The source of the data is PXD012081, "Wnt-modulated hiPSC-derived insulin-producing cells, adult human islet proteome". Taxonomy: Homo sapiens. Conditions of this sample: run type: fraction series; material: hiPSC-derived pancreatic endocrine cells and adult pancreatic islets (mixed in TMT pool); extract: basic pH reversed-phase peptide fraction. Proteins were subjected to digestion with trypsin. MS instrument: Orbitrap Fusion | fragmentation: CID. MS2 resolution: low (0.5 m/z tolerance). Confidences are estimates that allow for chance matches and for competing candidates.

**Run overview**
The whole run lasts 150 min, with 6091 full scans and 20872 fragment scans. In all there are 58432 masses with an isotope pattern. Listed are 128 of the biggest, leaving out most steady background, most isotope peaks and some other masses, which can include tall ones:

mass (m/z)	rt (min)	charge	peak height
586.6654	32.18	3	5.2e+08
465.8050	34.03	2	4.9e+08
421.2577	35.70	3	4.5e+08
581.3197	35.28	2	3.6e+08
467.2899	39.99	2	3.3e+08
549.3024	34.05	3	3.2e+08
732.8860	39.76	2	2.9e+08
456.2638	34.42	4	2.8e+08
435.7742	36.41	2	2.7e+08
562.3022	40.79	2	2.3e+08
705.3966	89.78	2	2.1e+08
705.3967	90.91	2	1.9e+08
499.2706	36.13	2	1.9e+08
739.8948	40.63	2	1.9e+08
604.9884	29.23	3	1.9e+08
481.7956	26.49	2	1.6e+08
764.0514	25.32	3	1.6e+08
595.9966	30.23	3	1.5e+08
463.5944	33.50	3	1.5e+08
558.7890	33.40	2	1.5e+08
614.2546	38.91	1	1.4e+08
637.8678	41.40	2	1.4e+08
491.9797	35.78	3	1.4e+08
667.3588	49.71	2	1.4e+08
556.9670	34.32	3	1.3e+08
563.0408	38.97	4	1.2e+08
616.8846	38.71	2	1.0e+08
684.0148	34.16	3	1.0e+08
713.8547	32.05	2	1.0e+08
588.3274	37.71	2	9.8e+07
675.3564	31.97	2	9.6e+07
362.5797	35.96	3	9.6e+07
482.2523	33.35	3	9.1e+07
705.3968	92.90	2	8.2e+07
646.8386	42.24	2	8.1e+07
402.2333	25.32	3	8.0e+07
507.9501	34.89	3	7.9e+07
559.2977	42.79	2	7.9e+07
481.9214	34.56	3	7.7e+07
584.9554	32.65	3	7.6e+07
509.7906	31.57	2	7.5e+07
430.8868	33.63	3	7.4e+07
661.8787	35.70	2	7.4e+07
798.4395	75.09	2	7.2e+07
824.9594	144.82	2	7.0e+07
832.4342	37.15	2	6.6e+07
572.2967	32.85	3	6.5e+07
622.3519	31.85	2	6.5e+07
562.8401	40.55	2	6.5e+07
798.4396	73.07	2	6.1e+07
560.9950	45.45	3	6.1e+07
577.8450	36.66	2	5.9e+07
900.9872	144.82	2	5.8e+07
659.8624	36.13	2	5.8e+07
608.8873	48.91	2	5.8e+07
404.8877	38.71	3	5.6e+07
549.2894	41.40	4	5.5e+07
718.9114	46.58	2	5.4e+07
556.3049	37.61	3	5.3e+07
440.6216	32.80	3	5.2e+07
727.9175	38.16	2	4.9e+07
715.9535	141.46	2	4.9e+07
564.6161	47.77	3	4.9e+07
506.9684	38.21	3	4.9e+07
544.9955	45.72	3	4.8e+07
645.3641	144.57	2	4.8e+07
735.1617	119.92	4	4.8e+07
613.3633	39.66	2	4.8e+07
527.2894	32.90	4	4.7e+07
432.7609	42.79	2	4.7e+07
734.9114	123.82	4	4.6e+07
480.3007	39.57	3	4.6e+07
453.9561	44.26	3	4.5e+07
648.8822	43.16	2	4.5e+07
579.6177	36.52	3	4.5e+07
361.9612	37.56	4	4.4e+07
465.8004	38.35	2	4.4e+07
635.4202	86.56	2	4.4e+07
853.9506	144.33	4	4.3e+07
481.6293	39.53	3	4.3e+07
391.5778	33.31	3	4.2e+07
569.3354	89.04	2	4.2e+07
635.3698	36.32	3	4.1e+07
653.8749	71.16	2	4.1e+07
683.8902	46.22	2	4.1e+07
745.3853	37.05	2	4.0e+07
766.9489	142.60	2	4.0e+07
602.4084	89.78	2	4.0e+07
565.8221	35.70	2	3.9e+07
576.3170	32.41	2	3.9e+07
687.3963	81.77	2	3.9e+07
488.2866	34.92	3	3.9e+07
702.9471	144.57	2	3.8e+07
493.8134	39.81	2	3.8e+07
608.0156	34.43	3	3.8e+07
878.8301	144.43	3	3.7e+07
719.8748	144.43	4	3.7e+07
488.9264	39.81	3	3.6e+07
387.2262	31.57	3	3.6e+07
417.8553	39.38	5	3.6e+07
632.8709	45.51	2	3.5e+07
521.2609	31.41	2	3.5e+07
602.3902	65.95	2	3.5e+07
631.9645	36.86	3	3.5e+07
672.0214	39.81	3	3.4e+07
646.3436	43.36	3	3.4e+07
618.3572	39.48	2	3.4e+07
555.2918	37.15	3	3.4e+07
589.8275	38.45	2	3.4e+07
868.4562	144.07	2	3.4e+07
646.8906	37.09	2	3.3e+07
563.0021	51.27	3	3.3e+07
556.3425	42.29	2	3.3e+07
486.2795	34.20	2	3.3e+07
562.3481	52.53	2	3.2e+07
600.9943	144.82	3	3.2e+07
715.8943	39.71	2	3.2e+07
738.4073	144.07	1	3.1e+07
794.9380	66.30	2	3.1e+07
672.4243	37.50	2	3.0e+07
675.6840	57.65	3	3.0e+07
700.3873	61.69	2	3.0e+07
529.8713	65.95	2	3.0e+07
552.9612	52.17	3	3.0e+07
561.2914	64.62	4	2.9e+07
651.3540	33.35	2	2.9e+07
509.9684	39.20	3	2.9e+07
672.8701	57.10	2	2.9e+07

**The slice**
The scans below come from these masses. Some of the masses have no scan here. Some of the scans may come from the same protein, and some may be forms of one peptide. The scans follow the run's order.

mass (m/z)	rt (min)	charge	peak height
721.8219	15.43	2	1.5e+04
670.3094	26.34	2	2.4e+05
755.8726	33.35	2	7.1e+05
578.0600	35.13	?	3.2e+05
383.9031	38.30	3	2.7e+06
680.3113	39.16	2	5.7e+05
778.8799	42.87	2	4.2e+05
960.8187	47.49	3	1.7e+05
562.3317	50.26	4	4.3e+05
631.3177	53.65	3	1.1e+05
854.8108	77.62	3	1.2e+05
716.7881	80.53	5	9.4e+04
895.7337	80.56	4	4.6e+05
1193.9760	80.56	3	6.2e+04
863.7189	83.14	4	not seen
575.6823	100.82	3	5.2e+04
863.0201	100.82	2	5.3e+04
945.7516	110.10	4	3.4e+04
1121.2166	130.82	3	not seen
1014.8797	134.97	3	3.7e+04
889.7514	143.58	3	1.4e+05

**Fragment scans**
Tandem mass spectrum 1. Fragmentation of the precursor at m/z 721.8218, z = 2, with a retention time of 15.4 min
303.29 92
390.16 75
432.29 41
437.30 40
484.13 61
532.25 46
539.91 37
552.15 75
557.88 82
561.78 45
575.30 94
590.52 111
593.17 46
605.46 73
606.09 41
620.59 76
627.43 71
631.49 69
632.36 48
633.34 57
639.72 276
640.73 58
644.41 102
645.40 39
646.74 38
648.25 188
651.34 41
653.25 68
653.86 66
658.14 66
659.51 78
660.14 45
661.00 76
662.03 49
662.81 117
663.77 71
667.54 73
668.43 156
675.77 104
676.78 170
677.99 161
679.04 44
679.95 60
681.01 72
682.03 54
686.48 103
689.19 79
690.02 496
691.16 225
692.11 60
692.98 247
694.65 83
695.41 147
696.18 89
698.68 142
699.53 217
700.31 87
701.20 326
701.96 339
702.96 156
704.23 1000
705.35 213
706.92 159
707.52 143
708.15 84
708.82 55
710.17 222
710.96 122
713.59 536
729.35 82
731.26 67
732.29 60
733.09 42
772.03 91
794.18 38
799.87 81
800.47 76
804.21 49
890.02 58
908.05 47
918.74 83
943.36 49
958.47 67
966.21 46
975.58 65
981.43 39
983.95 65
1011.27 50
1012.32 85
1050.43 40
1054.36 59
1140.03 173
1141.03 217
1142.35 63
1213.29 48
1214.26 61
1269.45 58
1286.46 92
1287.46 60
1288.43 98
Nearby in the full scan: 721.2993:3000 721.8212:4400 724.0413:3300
Peptide call: (tmt)-C(cam)YSC(cam)PNEQR
Match confidence: 0.40
From: Transmembrane protein 184B (TMEM184B, Q9Y519), if the peptide is right
Labelled peaks: 303.29 (y2), 390.16 (b1), 432.29 (y3), 800.47 (b4), 1011.27 (b6)

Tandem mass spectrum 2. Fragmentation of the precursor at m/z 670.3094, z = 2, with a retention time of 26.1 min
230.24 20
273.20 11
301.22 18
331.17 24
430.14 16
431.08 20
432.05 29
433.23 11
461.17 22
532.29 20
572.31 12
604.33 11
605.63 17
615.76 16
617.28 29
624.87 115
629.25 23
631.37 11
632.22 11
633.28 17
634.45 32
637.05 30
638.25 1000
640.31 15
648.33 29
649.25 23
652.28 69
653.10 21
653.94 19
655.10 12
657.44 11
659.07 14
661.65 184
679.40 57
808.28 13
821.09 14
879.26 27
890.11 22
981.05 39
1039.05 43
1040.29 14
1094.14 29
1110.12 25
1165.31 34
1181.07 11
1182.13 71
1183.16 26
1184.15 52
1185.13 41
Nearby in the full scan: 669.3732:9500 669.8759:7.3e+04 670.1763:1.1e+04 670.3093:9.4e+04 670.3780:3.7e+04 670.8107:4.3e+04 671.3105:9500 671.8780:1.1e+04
Peptide call: (tmt)-AC(cam)AEC(cam)C(cam)LAR
Match confidence: 0.99
From: Semaphorin-3G (SEMA3G, Q9NS98) (or a close relative)
Labelled peaks: 461.17 (b2), 879.26 (y7), 981.05 (b6), 1094.14 (b7), 1165.31 (b8)

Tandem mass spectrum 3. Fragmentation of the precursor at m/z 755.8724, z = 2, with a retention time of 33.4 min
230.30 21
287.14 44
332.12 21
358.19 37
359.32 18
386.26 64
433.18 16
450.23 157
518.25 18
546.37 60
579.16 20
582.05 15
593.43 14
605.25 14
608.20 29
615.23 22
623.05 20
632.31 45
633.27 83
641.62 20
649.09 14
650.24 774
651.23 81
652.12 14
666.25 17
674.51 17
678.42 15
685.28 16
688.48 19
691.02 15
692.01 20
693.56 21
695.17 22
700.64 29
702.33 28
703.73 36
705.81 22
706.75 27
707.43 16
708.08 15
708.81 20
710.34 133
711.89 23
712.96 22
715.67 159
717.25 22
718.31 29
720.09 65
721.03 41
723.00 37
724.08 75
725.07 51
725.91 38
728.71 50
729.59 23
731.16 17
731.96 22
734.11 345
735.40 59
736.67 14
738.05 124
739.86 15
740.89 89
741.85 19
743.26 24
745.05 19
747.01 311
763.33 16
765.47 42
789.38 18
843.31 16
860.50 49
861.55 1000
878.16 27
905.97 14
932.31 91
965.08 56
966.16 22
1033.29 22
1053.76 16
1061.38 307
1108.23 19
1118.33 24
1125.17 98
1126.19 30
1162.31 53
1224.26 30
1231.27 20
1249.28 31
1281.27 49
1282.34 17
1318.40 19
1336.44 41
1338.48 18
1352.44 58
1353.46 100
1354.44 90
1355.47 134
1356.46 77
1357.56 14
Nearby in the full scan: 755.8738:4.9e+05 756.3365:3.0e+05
Peptide call: (tmt)-GVC(cam)SLDAETSSR
Match confidence: 0.99
From: Semaphorin-4G (SEMA4G, Q9NTN9)
Labelled peaks: 287.14 (b1), 332.12 (y3-NH3), 358.19 (a2), 386.26 (b2), 450.23 (y4), 546.37 (b3), 579.16 (y5), 615.23 (b4-H2O), 632.31 (y6-H2O), 633.27 (b4), 650.24 (y6), 651.23 (y6 iso1), 718.31 (a5), 747.01 (prec-H2O 2+), 860.50 (y8-H2O), 861.55 (b6), 932.31 (b7), 1061.38 (b8), 1125.17 (y10), 1126.19 (y10 iso1), 1336.44 (b11)

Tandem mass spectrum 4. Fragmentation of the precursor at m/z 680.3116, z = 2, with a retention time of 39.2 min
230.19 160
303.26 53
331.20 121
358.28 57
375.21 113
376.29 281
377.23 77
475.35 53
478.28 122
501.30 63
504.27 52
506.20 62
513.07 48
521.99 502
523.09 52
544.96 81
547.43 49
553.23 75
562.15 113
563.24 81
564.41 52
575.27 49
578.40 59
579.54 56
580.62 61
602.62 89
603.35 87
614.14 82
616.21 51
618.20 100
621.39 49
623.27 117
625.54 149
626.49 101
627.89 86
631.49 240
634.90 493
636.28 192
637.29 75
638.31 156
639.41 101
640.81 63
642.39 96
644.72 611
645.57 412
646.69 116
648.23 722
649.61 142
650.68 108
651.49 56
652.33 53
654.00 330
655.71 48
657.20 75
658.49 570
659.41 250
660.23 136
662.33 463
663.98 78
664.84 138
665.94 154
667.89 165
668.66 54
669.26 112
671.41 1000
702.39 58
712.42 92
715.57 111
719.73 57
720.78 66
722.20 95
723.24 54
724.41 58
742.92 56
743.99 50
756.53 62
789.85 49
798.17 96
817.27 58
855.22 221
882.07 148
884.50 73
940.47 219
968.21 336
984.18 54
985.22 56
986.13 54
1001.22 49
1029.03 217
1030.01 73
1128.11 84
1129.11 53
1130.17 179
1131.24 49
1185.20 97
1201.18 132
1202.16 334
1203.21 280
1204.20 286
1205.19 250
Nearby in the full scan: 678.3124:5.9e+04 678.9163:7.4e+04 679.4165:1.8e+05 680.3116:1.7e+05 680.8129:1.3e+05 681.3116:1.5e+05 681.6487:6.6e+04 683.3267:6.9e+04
Peptide call: (tmt)-TFC(cam)C(cam)GIC(cam)GR
Match confidence: 0.99
From: Zinc finger protein 865 (ZNF865, P0CJ78)
Labelled peaks: 331.20 (b1), 478.28 (b2), 562.15 (y5), 638.31 (b3), 671.41 (prec-H2O 2+), 722.20 (y6), 723.24 (y6 iso1), 798.17 (b4), 855.22 (b5), 882.07 (y7), 968.21 (b6), 1029.03 (y8), 1030.01 (y8 iso1), 1185.20 (b8)

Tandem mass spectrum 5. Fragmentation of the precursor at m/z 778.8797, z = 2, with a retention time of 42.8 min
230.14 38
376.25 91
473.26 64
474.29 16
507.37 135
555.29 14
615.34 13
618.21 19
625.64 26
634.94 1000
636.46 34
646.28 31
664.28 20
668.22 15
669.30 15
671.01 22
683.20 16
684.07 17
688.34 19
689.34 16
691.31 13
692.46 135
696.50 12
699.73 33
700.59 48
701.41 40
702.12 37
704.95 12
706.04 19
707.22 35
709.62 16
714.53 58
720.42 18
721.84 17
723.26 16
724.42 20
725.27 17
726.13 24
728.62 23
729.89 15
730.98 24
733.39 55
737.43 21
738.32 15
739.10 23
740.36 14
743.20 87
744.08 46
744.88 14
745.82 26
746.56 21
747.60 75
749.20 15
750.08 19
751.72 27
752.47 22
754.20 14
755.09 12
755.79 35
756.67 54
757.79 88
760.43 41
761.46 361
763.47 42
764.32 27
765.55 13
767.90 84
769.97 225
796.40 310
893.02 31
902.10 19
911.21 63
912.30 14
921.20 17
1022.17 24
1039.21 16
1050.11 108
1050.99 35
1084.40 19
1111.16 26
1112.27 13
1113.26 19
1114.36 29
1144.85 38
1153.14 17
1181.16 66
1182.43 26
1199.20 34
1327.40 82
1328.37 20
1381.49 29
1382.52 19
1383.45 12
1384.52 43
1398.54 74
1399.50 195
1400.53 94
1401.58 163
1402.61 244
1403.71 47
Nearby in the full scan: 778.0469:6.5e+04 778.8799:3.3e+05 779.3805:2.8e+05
Peptide call: (ac)-MDK(tmt)DC(cam)EMK(tmt)
Match confidence: 0.99
From: Methylated-DNA--protein-cysteine methyltransferase (MGMT, P16455)
Labelled peaks: 376.25 (y1), 507.37 (y2), 634.94 (y6 2+), 636.46 (y3), 646.28 (b3), 692.46 (y7 2+), 733.39 (a4), 743.20 (b4-H2O), 744.08 (b4-H2O iso1), 761.46 (b4), 769.97 (prec-H2O 2+), 796.40 (y4)

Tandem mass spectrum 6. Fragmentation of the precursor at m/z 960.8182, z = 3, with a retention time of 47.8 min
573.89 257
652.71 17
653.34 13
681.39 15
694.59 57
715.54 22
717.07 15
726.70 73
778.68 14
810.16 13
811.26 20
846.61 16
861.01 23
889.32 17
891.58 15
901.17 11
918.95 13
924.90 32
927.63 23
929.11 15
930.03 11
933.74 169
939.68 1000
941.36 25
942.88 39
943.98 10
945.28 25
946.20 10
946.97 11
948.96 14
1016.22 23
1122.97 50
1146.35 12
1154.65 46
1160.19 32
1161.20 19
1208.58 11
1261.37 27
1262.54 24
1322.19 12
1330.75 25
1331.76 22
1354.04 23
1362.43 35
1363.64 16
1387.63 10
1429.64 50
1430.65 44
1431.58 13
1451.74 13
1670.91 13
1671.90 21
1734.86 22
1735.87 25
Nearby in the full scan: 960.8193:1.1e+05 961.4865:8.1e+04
Peptide call: (tmt)-NNDK(tmt)TDTGM(ox)PATGSAGTQEELLR
Match confidence: 0.90
From: [F-actin]-monooxygenase MICAL1 (MICAL1, Q8TDZ2)
Labelled peaks: 573.89 (b6 2+), 715.54 (y14 2+), 861.01 (b12 2+), 945.28 (y8), 946.20 (y8 iso1), 1016.22 (y9), 1154.65 (y20 2+), 1160.19 (y11), 1161.20 (y11 iso1), 1261.37 (y12), 1262.54 (y12 iso1), 1429.64 (y14), 1430.65 (y14 iso1), 1734.86 (y17), 1735.87 (y17 iso1)

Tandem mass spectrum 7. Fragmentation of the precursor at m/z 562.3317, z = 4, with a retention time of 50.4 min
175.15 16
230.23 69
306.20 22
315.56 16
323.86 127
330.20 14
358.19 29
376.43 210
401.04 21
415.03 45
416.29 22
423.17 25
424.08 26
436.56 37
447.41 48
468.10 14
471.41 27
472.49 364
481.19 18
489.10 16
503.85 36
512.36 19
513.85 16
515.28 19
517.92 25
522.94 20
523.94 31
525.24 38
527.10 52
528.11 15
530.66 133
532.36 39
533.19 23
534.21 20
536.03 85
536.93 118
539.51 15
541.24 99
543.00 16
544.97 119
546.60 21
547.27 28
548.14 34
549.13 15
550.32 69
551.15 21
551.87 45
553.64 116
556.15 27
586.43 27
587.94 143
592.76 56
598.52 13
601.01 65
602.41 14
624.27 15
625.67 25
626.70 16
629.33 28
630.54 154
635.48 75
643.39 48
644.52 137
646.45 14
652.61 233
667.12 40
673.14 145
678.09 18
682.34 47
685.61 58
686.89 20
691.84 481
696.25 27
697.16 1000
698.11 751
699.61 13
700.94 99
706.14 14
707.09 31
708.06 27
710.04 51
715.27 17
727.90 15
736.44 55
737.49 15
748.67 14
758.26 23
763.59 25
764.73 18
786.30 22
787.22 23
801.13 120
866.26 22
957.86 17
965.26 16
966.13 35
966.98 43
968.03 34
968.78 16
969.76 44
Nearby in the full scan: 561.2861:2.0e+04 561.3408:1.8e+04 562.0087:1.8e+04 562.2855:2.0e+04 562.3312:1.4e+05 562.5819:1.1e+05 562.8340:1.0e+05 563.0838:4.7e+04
Peptide call: (tmt)-QLK(tmt)DEGASLAENK(tmt)R
Match confidence: 0.99
From: Tetratricopeptide repeat protein 33 (TTC33, Q6PID6)
Labelled peaks: 323.86 (y3 2+), 358.19 (b1), 471.41 (b2), 472.49 (b4 2+), 523.94 (y7 2+), 532.36 (y2), 536.93 (b5 2+), 587.94 (y9 2+), 601.01 (b7 2+), 630.54 (y13 3+), 644.52 (b8 2+), 652.61 (y10 2+), 691.84 (b13 3+ or b9-H2O 2+), 700.94 (b9 2+ or y11-H2O 2+), 710.04 (y11 2+), 736.44 (b10 2+), 801.13 (b11 2+)

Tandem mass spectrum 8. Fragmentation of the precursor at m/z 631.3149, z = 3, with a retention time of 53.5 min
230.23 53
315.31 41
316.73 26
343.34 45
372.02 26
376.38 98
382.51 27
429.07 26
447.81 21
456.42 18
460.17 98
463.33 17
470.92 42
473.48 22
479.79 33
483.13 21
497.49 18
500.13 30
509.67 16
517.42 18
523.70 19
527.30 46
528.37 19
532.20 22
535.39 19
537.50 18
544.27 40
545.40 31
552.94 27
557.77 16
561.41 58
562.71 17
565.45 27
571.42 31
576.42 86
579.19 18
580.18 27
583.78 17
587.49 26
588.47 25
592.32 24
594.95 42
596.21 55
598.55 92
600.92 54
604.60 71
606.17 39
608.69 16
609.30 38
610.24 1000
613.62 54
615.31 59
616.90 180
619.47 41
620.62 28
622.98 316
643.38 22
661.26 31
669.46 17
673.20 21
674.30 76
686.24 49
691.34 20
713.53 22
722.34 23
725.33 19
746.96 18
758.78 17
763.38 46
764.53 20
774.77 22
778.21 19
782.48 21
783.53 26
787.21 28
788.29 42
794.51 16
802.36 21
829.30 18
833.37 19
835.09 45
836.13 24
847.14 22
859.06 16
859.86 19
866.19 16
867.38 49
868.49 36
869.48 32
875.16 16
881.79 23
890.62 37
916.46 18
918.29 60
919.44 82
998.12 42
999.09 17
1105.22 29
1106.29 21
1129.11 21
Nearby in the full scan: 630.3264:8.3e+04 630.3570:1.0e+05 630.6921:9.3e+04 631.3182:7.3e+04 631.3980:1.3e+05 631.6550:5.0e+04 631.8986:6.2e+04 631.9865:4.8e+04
Peptide call: (tmt)-SVEQDSTELFTNHR
Match confidence: 0.95
From: Protein PTHB1 (BBS9, Q3SYG4)
Labelled peaks: 610.24 (y10 2+ or b9 2+), 673.20 (b4)

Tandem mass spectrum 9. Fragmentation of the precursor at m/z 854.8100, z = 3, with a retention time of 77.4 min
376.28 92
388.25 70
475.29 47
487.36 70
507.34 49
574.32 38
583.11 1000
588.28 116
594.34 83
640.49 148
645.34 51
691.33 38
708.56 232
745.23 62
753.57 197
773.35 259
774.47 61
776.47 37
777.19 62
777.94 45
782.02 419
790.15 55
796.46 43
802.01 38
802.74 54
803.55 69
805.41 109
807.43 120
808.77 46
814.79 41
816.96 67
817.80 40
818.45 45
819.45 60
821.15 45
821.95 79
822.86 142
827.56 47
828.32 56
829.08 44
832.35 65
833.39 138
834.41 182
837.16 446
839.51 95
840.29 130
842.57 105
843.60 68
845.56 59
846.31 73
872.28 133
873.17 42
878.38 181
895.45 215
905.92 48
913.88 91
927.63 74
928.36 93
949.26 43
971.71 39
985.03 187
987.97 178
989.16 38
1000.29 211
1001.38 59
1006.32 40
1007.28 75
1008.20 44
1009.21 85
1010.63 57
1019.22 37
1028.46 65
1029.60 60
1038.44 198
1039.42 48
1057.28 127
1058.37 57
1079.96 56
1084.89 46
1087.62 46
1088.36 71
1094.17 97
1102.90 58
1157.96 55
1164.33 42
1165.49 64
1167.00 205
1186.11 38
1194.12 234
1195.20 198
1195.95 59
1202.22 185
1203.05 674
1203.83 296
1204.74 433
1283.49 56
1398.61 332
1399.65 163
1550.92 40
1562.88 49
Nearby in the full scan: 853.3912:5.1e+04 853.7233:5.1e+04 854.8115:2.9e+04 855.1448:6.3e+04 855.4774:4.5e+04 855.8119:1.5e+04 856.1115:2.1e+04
Peptide call: (tmt)-GTVTGQVQGPEDK(tmt)VNSMK(tmt)
Match confidence: 0.99
From: Acylphosphatase-2 (ACYP2, P14621)
Labelled peaks: 376.28 (y1), 388.25 (b2), 487.36 (b3), 507.34 (y2), 583.11 (y6 2+), 588.28 (b4), 594.34 (y3), 640.49 (y7 2+), 645.34 (b5), 708.56 (y4), 753.57 (y9 2+), 773.35 (b6), 774.47 (b6 iso1), 782.02 (y10 2+), 807.43 (y5), 837.16 (y11-H2O 2+), 872.28 (b7), 873.17 (b7 iso1), 878.38 (b13 2+), 895.45 (y12 2+), 928.36 (b14 2+), 985.03 (b15 2+), 987.97 (y14 2+), 1000.29 (b8), 1001.38 (b8 iso1), 1028.46 (b16 2+), 1038.44 (y15 2+), 1057.28 (b9), 1058.37 (b9 iso1), 1094.17 (b17 2+), 1283.49 (b11), 1398.61 (b12), 1399.65 (b12 iso1), 1562.88 (y10)

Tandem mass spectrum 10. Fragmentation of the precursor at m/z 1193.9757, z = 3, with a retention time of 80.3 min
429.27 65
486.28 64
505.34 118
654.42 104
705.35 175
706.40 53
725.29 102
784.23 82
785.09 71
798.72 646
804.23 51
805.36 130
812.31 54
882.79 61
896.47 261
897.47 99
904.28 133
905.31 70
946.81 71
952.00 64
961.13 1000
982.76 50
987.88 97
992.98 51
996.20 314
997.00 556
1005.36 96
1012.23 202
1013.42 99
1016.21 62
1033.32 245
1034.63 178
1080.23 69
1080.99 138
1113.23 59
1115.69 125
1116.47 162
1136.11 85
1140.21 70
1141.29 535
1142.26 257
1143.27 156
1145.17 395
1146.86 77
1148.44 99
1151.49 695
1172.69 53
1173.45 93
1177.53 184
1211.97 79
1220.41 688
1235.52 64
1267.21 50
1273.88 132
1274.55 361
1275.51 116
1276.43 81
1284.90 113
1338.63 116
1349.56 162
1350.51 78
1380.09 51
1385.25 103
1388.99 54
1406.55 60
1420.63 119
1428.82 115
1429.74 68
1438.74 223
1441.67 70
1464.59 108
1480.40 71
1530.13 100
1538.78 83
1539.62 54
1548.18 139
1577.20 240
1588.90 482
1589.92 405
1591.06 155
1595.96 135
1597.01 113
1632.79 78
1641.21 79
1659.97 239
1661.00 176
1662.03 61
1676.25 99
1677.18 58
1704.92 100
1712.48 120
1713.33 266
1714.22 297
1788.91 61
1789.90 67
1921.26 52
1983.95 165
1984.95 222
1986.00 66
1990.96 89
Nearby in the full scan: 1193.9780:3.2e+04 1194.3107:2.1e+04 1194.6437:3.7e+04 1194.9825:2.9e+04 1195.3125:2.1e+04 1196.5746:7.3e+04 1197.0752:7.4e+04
Peptide call: (tmt)-AQGPAASAEEPK(tmt)PVEAPAANSDQTVTVK(tmt)E
Match confidence: 0.99
From: Brain acid soluble protein 1 (BASP1, P80723)
Labelled peaks: 429.27 (b2), 486.28 (b3), 505.34 (y2), 654.42 (b5), 705.35 (y4), 706.40 (y4 iso1), 725.29 (b6), 798.72 (b12 2+), 804.23 (y5), 812.31 (b7), 896.47 (b14 2+), 952.00 (b15-H2O 2+), 961.13 (b15 2+), 992.98 (y17 2+), 997.00 (b16 2+), 1033.32 (y7), 1080.99 (b18 2+), 1116.47 (b19 2+), 1141.29 (b10), 1142.26 (b10 iso1), 1145.17 (b28 3+), 1148.44 (y8), 1173.45 (b20 2+), 1220.41 (y19 2+), 1235.52 (y9), 1274.55 (b22 2+), 1284.90 (y20 2+), 1338.63 (b23 2+), 1349.56 (y10), 1350.51 (y10 iso1), 1420.63 (y11), 1438.74 (b25 2+), 1538.78 (b27 2+ or y26-H2O 2+), 1548.18 (y26 2+), 1588.90 (y13), 1589.92 (y13 iso1), 1595.96 (b12), 1597.01 (b12 iso1), 1659.97 (y14), 1661.00 (y14 iso1), 1788.91 (y15), 1789.90 (y15 iso1), 1984.95 (y17), 1986.00 (y17 iso1)

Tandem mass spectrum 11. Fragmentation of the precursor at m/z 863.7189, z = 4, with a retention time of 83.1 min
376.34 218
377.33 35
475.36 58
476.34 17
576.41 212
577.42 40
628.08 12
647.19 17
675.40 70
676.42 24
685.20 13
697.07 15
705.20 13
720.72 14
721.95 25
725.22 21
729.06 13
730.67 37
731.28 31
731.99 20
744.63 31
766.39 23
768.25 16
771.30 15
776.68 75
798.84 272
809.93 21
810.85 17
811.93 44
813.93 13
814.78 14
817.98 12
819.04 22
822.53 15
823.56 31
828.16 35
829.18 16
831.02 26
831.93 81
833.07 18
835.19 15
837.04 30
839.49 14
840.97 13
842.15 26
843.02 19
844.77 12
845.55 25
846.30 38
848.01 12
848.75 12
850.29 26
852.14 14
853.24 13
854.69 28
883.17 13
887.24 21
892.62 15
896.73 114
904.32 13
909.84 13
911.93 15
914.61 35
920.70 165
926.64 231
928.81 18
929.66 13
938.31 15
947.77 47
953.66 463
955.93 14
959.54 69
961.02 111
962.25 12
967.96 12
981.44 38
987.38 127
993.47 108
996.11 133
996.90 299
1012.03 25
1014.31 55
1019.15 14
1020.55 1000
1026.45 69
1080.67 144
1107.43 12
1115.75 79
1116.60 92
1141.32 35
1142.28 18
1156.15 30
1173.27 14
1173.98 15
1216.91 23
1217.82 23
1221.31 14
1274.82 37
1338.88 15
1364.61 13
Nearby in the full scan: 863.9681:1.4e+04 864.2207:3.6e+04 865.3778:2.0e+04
Relative to scan 10, this peptide measures about 128.06 Da lighter. Shared peaks include scan 10's b12 2+, b14 2+, b15 2+, b16 2+, b18 2+ and b19 2+. Shifted by that mass, divided by the ion's charge: that scan's y19 2+ to 1156.15 (y18 2+ here).
Peptide call: (tmt)-AQGPAASAEEPK(tmt)PVEAPAAN(deam)SDQTVTVK(tmt)
Match confidence: 0.75
Competing matches: (tmt)-AQGPAASAEEPK(tmt)PVEAPAANSDQ(deam)TVTVK(tmt), 0.15
The site of the modification is ambiguous.
From: Brain acid soluble protein 1 (BASP1, P80723)
Labelled peaks for the leading candidate: 376.34 (y1), 377.33 (y1 iso1), 475.36 (y2), 476.34 (y2 iso1), 576.41 (y3), 577.42 (y3 iso1), 675.40 (y4), 676.42 (y4 iso1), 766.39 (y13 2+), 798.84 (b12 2+), 831.02 (y14 2+), 896.73 (b14 2+), 961.02 (b15 2+), 996.90 (b16 2+), 1080.67 (b18 2+), 1116.60 (b19 2+), 1156.15 (y18 2+)

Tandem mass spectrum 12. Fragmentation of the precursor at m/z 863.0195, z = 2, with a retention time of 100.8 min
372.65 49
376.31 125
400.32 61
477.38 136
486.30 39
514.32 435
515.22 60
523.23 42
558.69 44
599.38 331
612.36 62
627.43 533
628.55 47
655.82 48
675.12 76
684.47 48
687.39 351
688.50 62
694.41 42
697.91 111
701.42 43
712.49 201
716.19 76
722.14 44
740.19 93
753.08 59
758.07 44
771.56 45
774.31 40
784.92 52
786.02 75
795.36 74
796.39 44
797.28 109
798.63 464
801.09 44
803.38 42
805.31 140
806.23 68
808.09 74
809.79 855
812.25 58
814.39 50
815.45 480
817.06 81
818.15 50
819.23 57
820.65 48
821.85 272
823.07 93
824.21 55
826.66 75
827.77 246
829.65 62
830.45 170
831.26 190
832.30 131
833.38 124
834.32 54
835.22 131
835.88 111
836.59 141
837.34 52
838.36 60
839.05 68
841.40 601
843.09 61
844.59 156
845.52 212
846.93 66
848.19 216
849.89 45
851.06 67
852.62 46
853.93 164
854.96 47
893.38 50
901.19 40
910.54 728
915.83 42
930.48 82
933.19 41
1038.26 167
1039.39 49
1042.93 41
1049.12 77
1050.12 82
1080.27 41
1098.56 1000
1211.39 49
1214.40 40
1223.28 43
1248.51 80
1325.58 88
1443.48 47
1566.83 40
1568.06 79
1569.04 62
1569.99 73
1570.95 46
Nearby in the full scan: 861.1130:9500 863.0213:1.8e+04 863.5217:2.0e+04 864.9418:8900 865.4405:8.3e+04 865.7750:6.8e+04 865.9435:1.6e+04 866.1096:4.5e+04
Peptide call: (tmt)-GINIPADQPITK(tmt)
Match confidence: 0.99
From: Serine-protein kinase ATM (ATM, Q13315)
Labelled peaks: 376.31 (y1), 400.32 (b2), 477.38 (y2), 486.30 (a3), 514.32 (b3), 515.22 (b3 iso1), 599.38 (a4), 627.43 (b4), 628.55 (b4 iso1), 687.39 (y4), 688.50 (y4 iso1), 815.45 (y5), 853.93 (prec-H2O 2+), 893.38 (b7-NH3), 910.54 (b7), 930.48 (y6), 1098.56 (y8)

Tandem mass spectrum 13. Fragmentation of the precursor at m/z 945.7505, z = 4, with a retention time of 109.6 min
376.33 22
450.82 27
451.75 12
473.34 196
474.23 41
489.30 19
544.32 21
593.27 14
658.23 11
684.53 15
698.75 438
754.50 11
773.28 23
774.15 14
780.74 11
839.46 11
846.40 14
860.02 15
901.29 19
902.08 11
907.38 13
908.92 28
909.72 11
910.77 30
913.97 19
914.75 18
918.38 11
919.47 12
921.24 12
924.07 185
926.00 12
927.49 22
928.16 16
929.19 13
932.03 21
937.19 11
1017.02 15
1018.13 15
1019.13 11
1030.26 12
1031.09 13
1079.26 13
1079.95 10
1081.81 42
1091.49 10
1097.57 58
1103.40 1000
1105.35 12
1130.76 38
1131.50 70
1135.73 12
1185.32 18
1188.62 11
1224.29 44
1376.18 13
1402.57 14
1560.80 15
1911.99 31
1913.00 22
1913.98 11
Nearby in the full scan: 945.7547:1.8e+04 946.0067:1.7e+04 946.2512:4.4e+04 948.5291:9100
Peptide call: (tmt)-SILK(tmt)PSTPIPPQEGEEVGESSEEQDNAPK(tmt)
Match confidence: 0.99
From: Tight junction protein 2 (TJP2, Q9UDY2)
Labelled peaks: 376.33 (y1), 450.82 (b4 2+), 473.34 (y2), 474.23 (y2 iso1), 544.32 (y3), 698.75 (b9 2+), 773.28 (y5), 774.15 (y5 iso1), 924.07 (b13 2+), 1081.81 (b16 2+), 1103.40 (b27 3+), 1131.50 (b17 2+), 1224.29 (b19 2+)

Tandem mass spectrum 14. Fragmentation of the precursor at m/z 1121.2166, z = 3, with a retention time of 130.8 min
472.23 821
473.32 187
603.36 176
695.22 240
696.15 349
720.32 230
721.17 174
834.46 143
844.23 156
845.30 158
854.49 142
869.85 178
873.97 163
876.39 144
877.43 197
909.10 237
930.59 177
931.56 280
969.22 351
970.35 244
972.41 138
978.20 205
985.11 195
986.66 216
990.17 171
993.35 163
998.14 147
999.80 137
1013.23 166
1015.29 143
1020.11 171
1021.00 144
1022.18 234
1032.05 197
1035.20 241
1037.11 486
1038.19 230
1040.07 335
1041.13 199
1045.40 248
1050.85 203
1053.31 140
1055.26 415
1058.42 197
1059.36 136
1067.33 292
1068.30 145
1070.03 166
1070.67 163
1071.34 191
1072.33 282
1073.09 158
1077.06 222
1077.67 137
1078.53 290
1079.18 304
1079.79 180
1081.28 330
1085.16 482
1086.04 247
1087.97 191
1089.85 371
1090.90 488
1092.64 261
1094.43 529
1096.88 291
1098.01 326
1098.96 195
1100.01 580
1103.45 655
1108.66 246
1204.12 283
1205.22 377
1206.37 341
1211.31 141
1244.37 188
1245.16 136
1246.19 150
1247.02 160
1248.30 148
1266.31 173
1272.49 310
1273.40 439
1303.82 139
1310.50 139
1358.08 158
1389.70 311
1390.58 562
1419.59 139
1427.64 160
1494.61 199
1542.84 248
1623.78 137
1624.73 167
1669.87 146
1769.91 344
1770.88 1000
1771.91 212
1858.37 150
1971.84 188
Peptide call: unassigned

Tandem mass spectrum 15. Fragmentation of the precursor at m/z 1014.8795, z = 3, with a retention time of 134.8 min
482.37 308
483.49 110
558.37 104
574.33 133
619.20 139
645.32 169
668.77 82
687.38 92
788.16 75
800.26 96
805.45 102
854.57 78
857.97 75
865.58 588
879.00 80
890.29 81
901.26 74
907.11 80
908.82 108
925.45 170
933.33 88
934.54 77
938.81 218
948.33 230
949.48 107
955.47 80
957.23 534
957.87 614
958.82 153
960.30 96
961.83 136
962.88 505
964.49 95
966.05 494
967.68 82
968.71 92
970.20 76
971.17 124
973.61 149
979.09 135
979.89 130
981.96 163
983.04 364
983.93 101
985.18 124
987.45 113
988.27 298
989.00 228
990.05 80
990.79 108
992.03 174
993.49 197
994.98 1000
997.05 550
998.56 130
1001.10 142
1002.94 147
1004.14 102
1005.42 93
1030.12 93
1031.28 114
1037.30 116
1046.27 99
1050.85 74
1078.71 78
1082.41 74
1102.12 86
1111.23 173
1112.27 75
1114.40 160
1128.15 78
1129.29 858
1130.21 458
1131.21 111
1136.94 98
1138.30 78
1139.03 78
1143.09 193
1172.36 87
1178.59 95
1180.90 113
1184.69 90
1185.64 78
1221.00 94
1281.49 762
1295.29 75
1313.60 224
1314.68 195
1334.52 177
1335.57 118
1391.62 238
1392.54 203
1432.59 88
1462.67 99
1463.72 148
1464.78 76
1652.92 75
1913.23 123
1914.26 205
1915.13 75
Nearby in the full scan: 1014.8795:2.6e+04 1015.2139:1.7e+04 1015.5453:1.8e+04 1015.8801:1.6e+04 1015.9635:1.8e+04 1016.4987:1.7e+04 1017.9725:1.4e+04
Peptide call: (tmt)-TVQSPNSSVPSPGLAGPVTMTSVHPPIR
Match confidence: 0.99
From: Transcription intermediary factor 1-alpha (TRIM24, O15164)
Labelled peaks: 482.37 (y4), 483.49 (y4 iso1), 558.37 (b3), 619.20 (y5), 645.32 (b4), 800.26 (y24 3+), 805.45 (y7), 865.58 (y17 2+), 908.82 (y18 2+), 925.45 (b7-H2O), 957.87 (y19 2+), 1037.30 (y9), 1050.85 (y21 2+), 1129.29 (b9), 1130.21 (b9 iso1), 1138.30 (y10), 1281.49 (b24 2+), 1313.60 (b11), 1314.68 (b11 iso1), 1334.52 (y12), 1335.57 (y12 iso1), 1391.62 (y13), 1392.54 (y13 iso1), 1462.67 (y14)

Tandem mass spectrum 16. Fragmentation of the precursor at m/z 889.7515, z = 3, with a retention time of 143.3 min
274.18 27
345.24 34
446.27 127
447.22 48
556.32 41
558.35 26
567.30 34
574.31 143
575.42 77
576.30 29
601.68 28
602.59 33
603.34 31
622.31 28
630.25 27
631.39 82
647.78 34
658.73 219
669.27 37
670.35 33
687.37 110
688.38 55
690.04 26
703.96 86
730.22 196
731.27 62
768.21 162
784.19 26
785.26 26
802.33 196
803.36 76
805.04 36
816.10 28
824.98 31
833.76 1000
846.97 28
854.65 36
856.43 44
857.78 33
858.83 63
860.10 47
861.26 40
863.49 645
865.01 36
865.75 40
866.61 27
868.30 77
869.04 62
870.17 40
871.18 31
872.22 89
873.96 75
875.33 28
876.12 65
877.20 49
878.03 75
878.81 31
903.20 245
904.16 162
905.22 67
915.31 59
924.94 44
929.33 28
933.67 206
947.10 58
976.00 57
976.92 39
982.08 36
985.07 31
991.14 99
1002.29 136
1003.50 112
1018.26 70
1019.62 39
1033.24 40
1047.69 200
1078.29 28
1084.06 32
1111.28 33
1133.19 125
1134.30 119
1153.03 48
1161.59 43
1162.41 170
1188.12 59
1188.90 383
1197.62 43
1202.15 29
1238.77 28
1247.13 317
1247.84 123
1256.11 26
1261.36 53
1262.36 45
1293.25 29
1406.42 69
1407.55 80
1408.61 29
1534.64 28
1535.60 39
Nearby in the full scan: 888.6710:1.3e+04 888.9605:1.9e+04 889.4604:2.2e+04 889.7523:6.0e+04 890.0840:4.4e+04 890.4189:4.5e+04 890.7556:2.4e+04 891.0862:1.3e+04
Peptide call: (tmt)-DNGDVC(cam)QDC(cam)IQMVTDIQTAVR
Match confidence: 0.99
From: Prosaposin (PSAP, P07602)
Labelled peaks: 274.18 (y2), 446.27 (y4), 447.22 (y4 iso1), 574.31 (y5), 631.39 (y11 2+), 669.27 (y6-H2O), 687.37 (y6), 688.38 (y6 iso1), 703.96 (b10 2+), 730.22 (b5), 731.27 (b5 iso1), 768.21 (y13 2+ or b11 2+), 802.33 (y7), 803.36 (y7 iso1), 833.76 (b12 2+), 872.22 (b6-H2O), 903.20 (y8), 904.16 (y8 iso1), 933.67 (b14 2+), 991.14 (b15 2+), 1002.29 (y9), 1018.26 (b7), 1047.69 (b16 2+), 1133.19 (b8), 1162.41 (y20 2+ or b18 2+), 1188.90 (b19-H2O 2+), 1247.13 (b20 2+), 1293.25 (b9), 1406.42 (b10)

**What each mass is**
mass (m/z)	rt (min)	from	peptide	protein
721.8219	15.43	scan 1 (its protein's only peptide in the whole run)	(tmt)-C(cam)YSC(cam)PNEQR (only a guess)	TMEM184B, if the peptide is right (rests on one peptide)
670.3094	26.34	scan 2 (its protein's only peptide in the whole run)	(tmt)-AC(cam)AEC(cam)C(cam)LAR	SEMA3G (or a close relative) (rests on one peptide)
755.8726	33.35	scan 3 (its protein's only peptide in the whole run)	(tmt)-GVC(cam)SLDAETSSR	SEMA4G (rests on one peptide)
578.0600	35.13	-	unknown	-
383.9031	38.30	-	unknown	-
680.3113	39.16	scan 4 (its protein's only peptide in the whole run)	(tmt)-TFC(cam)C(cam)GIC(cam)GR	ZNF865 (rests on one peptide)
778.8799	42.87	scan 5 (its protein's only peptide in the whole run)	(ac)-MDK(tmt)DC(cam)EMK(tmt)	MGMT (rests on one peptide)
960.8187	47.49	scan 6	(tmt)-NNDK(tmt)TDTGM(ox)PATGSAGTQEELLR	MICAL1
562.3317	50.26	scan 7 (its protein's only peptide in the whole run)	(tmt)-QLK(tmt)DEGASLAENK(tmt)R	TTC33 (rests on one peptide)
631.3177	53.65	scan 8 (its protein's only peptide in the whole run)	(tmt)-SVEQDSTELFTNHR	BBS9 (rests on one peptide)
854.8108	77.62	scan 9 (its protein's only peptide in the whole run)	(tmt)-GTVTGQVQGPEDK(tmt)VNSMK(tmt)	ACYP2 (rests on one peptide)
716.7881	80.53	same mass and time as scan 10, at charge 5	(tmt)-AQGPAASAEEPK(tmt)PVEAPAANSDQTVTVK(tmt)E	BASP1
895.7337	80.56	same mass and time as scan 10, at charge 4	(tmt)-AQGPAASAEEPK(tmt)PVEAPAANSDQTVTVK(tmt)E	BASP1
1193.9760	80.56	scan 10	(tmt)-AQGPAASAEEPK(tmt)PVEAPAANSDQTVTVK(tmt)E	BASP1
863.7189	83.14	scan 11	(tmt)-AQGPAASAEEPK(tmt)PVEAPAAN(deam)SDQTVTVK(tmt) (site uncertain)	BASP1
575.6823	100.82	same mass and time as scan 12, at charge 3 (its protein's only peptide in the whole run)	(tmt)-GINIPADQPITK(tmt)	ATM (rests on one peptide)
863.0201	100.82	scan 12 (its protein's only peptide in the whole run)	(tmt)-GINIPADQPITK(tmt)	ATM (rests on one peptide)
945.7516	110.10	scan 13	(tmt)-SILK(tmt)PSTPIPPQEGEEVGESSEEQDNAPK(tmt)	TJP2
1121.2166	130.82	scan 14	unknown	-
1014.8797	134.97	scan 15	(tmt)-TVQSPNSSVPSPGLAGPVTMTSVHPPIR	TRIM24
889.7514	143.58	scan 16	(tmt)-DNGDVC(cam)QDC(cam)IQMVTDIQTAVR	PSAP

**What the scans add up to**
- Scans 10 and 11: 2 peptides of Brain acid soluble protein 1 (BASP1, P80723). These scans cover residues 199-227 of its 227 residues.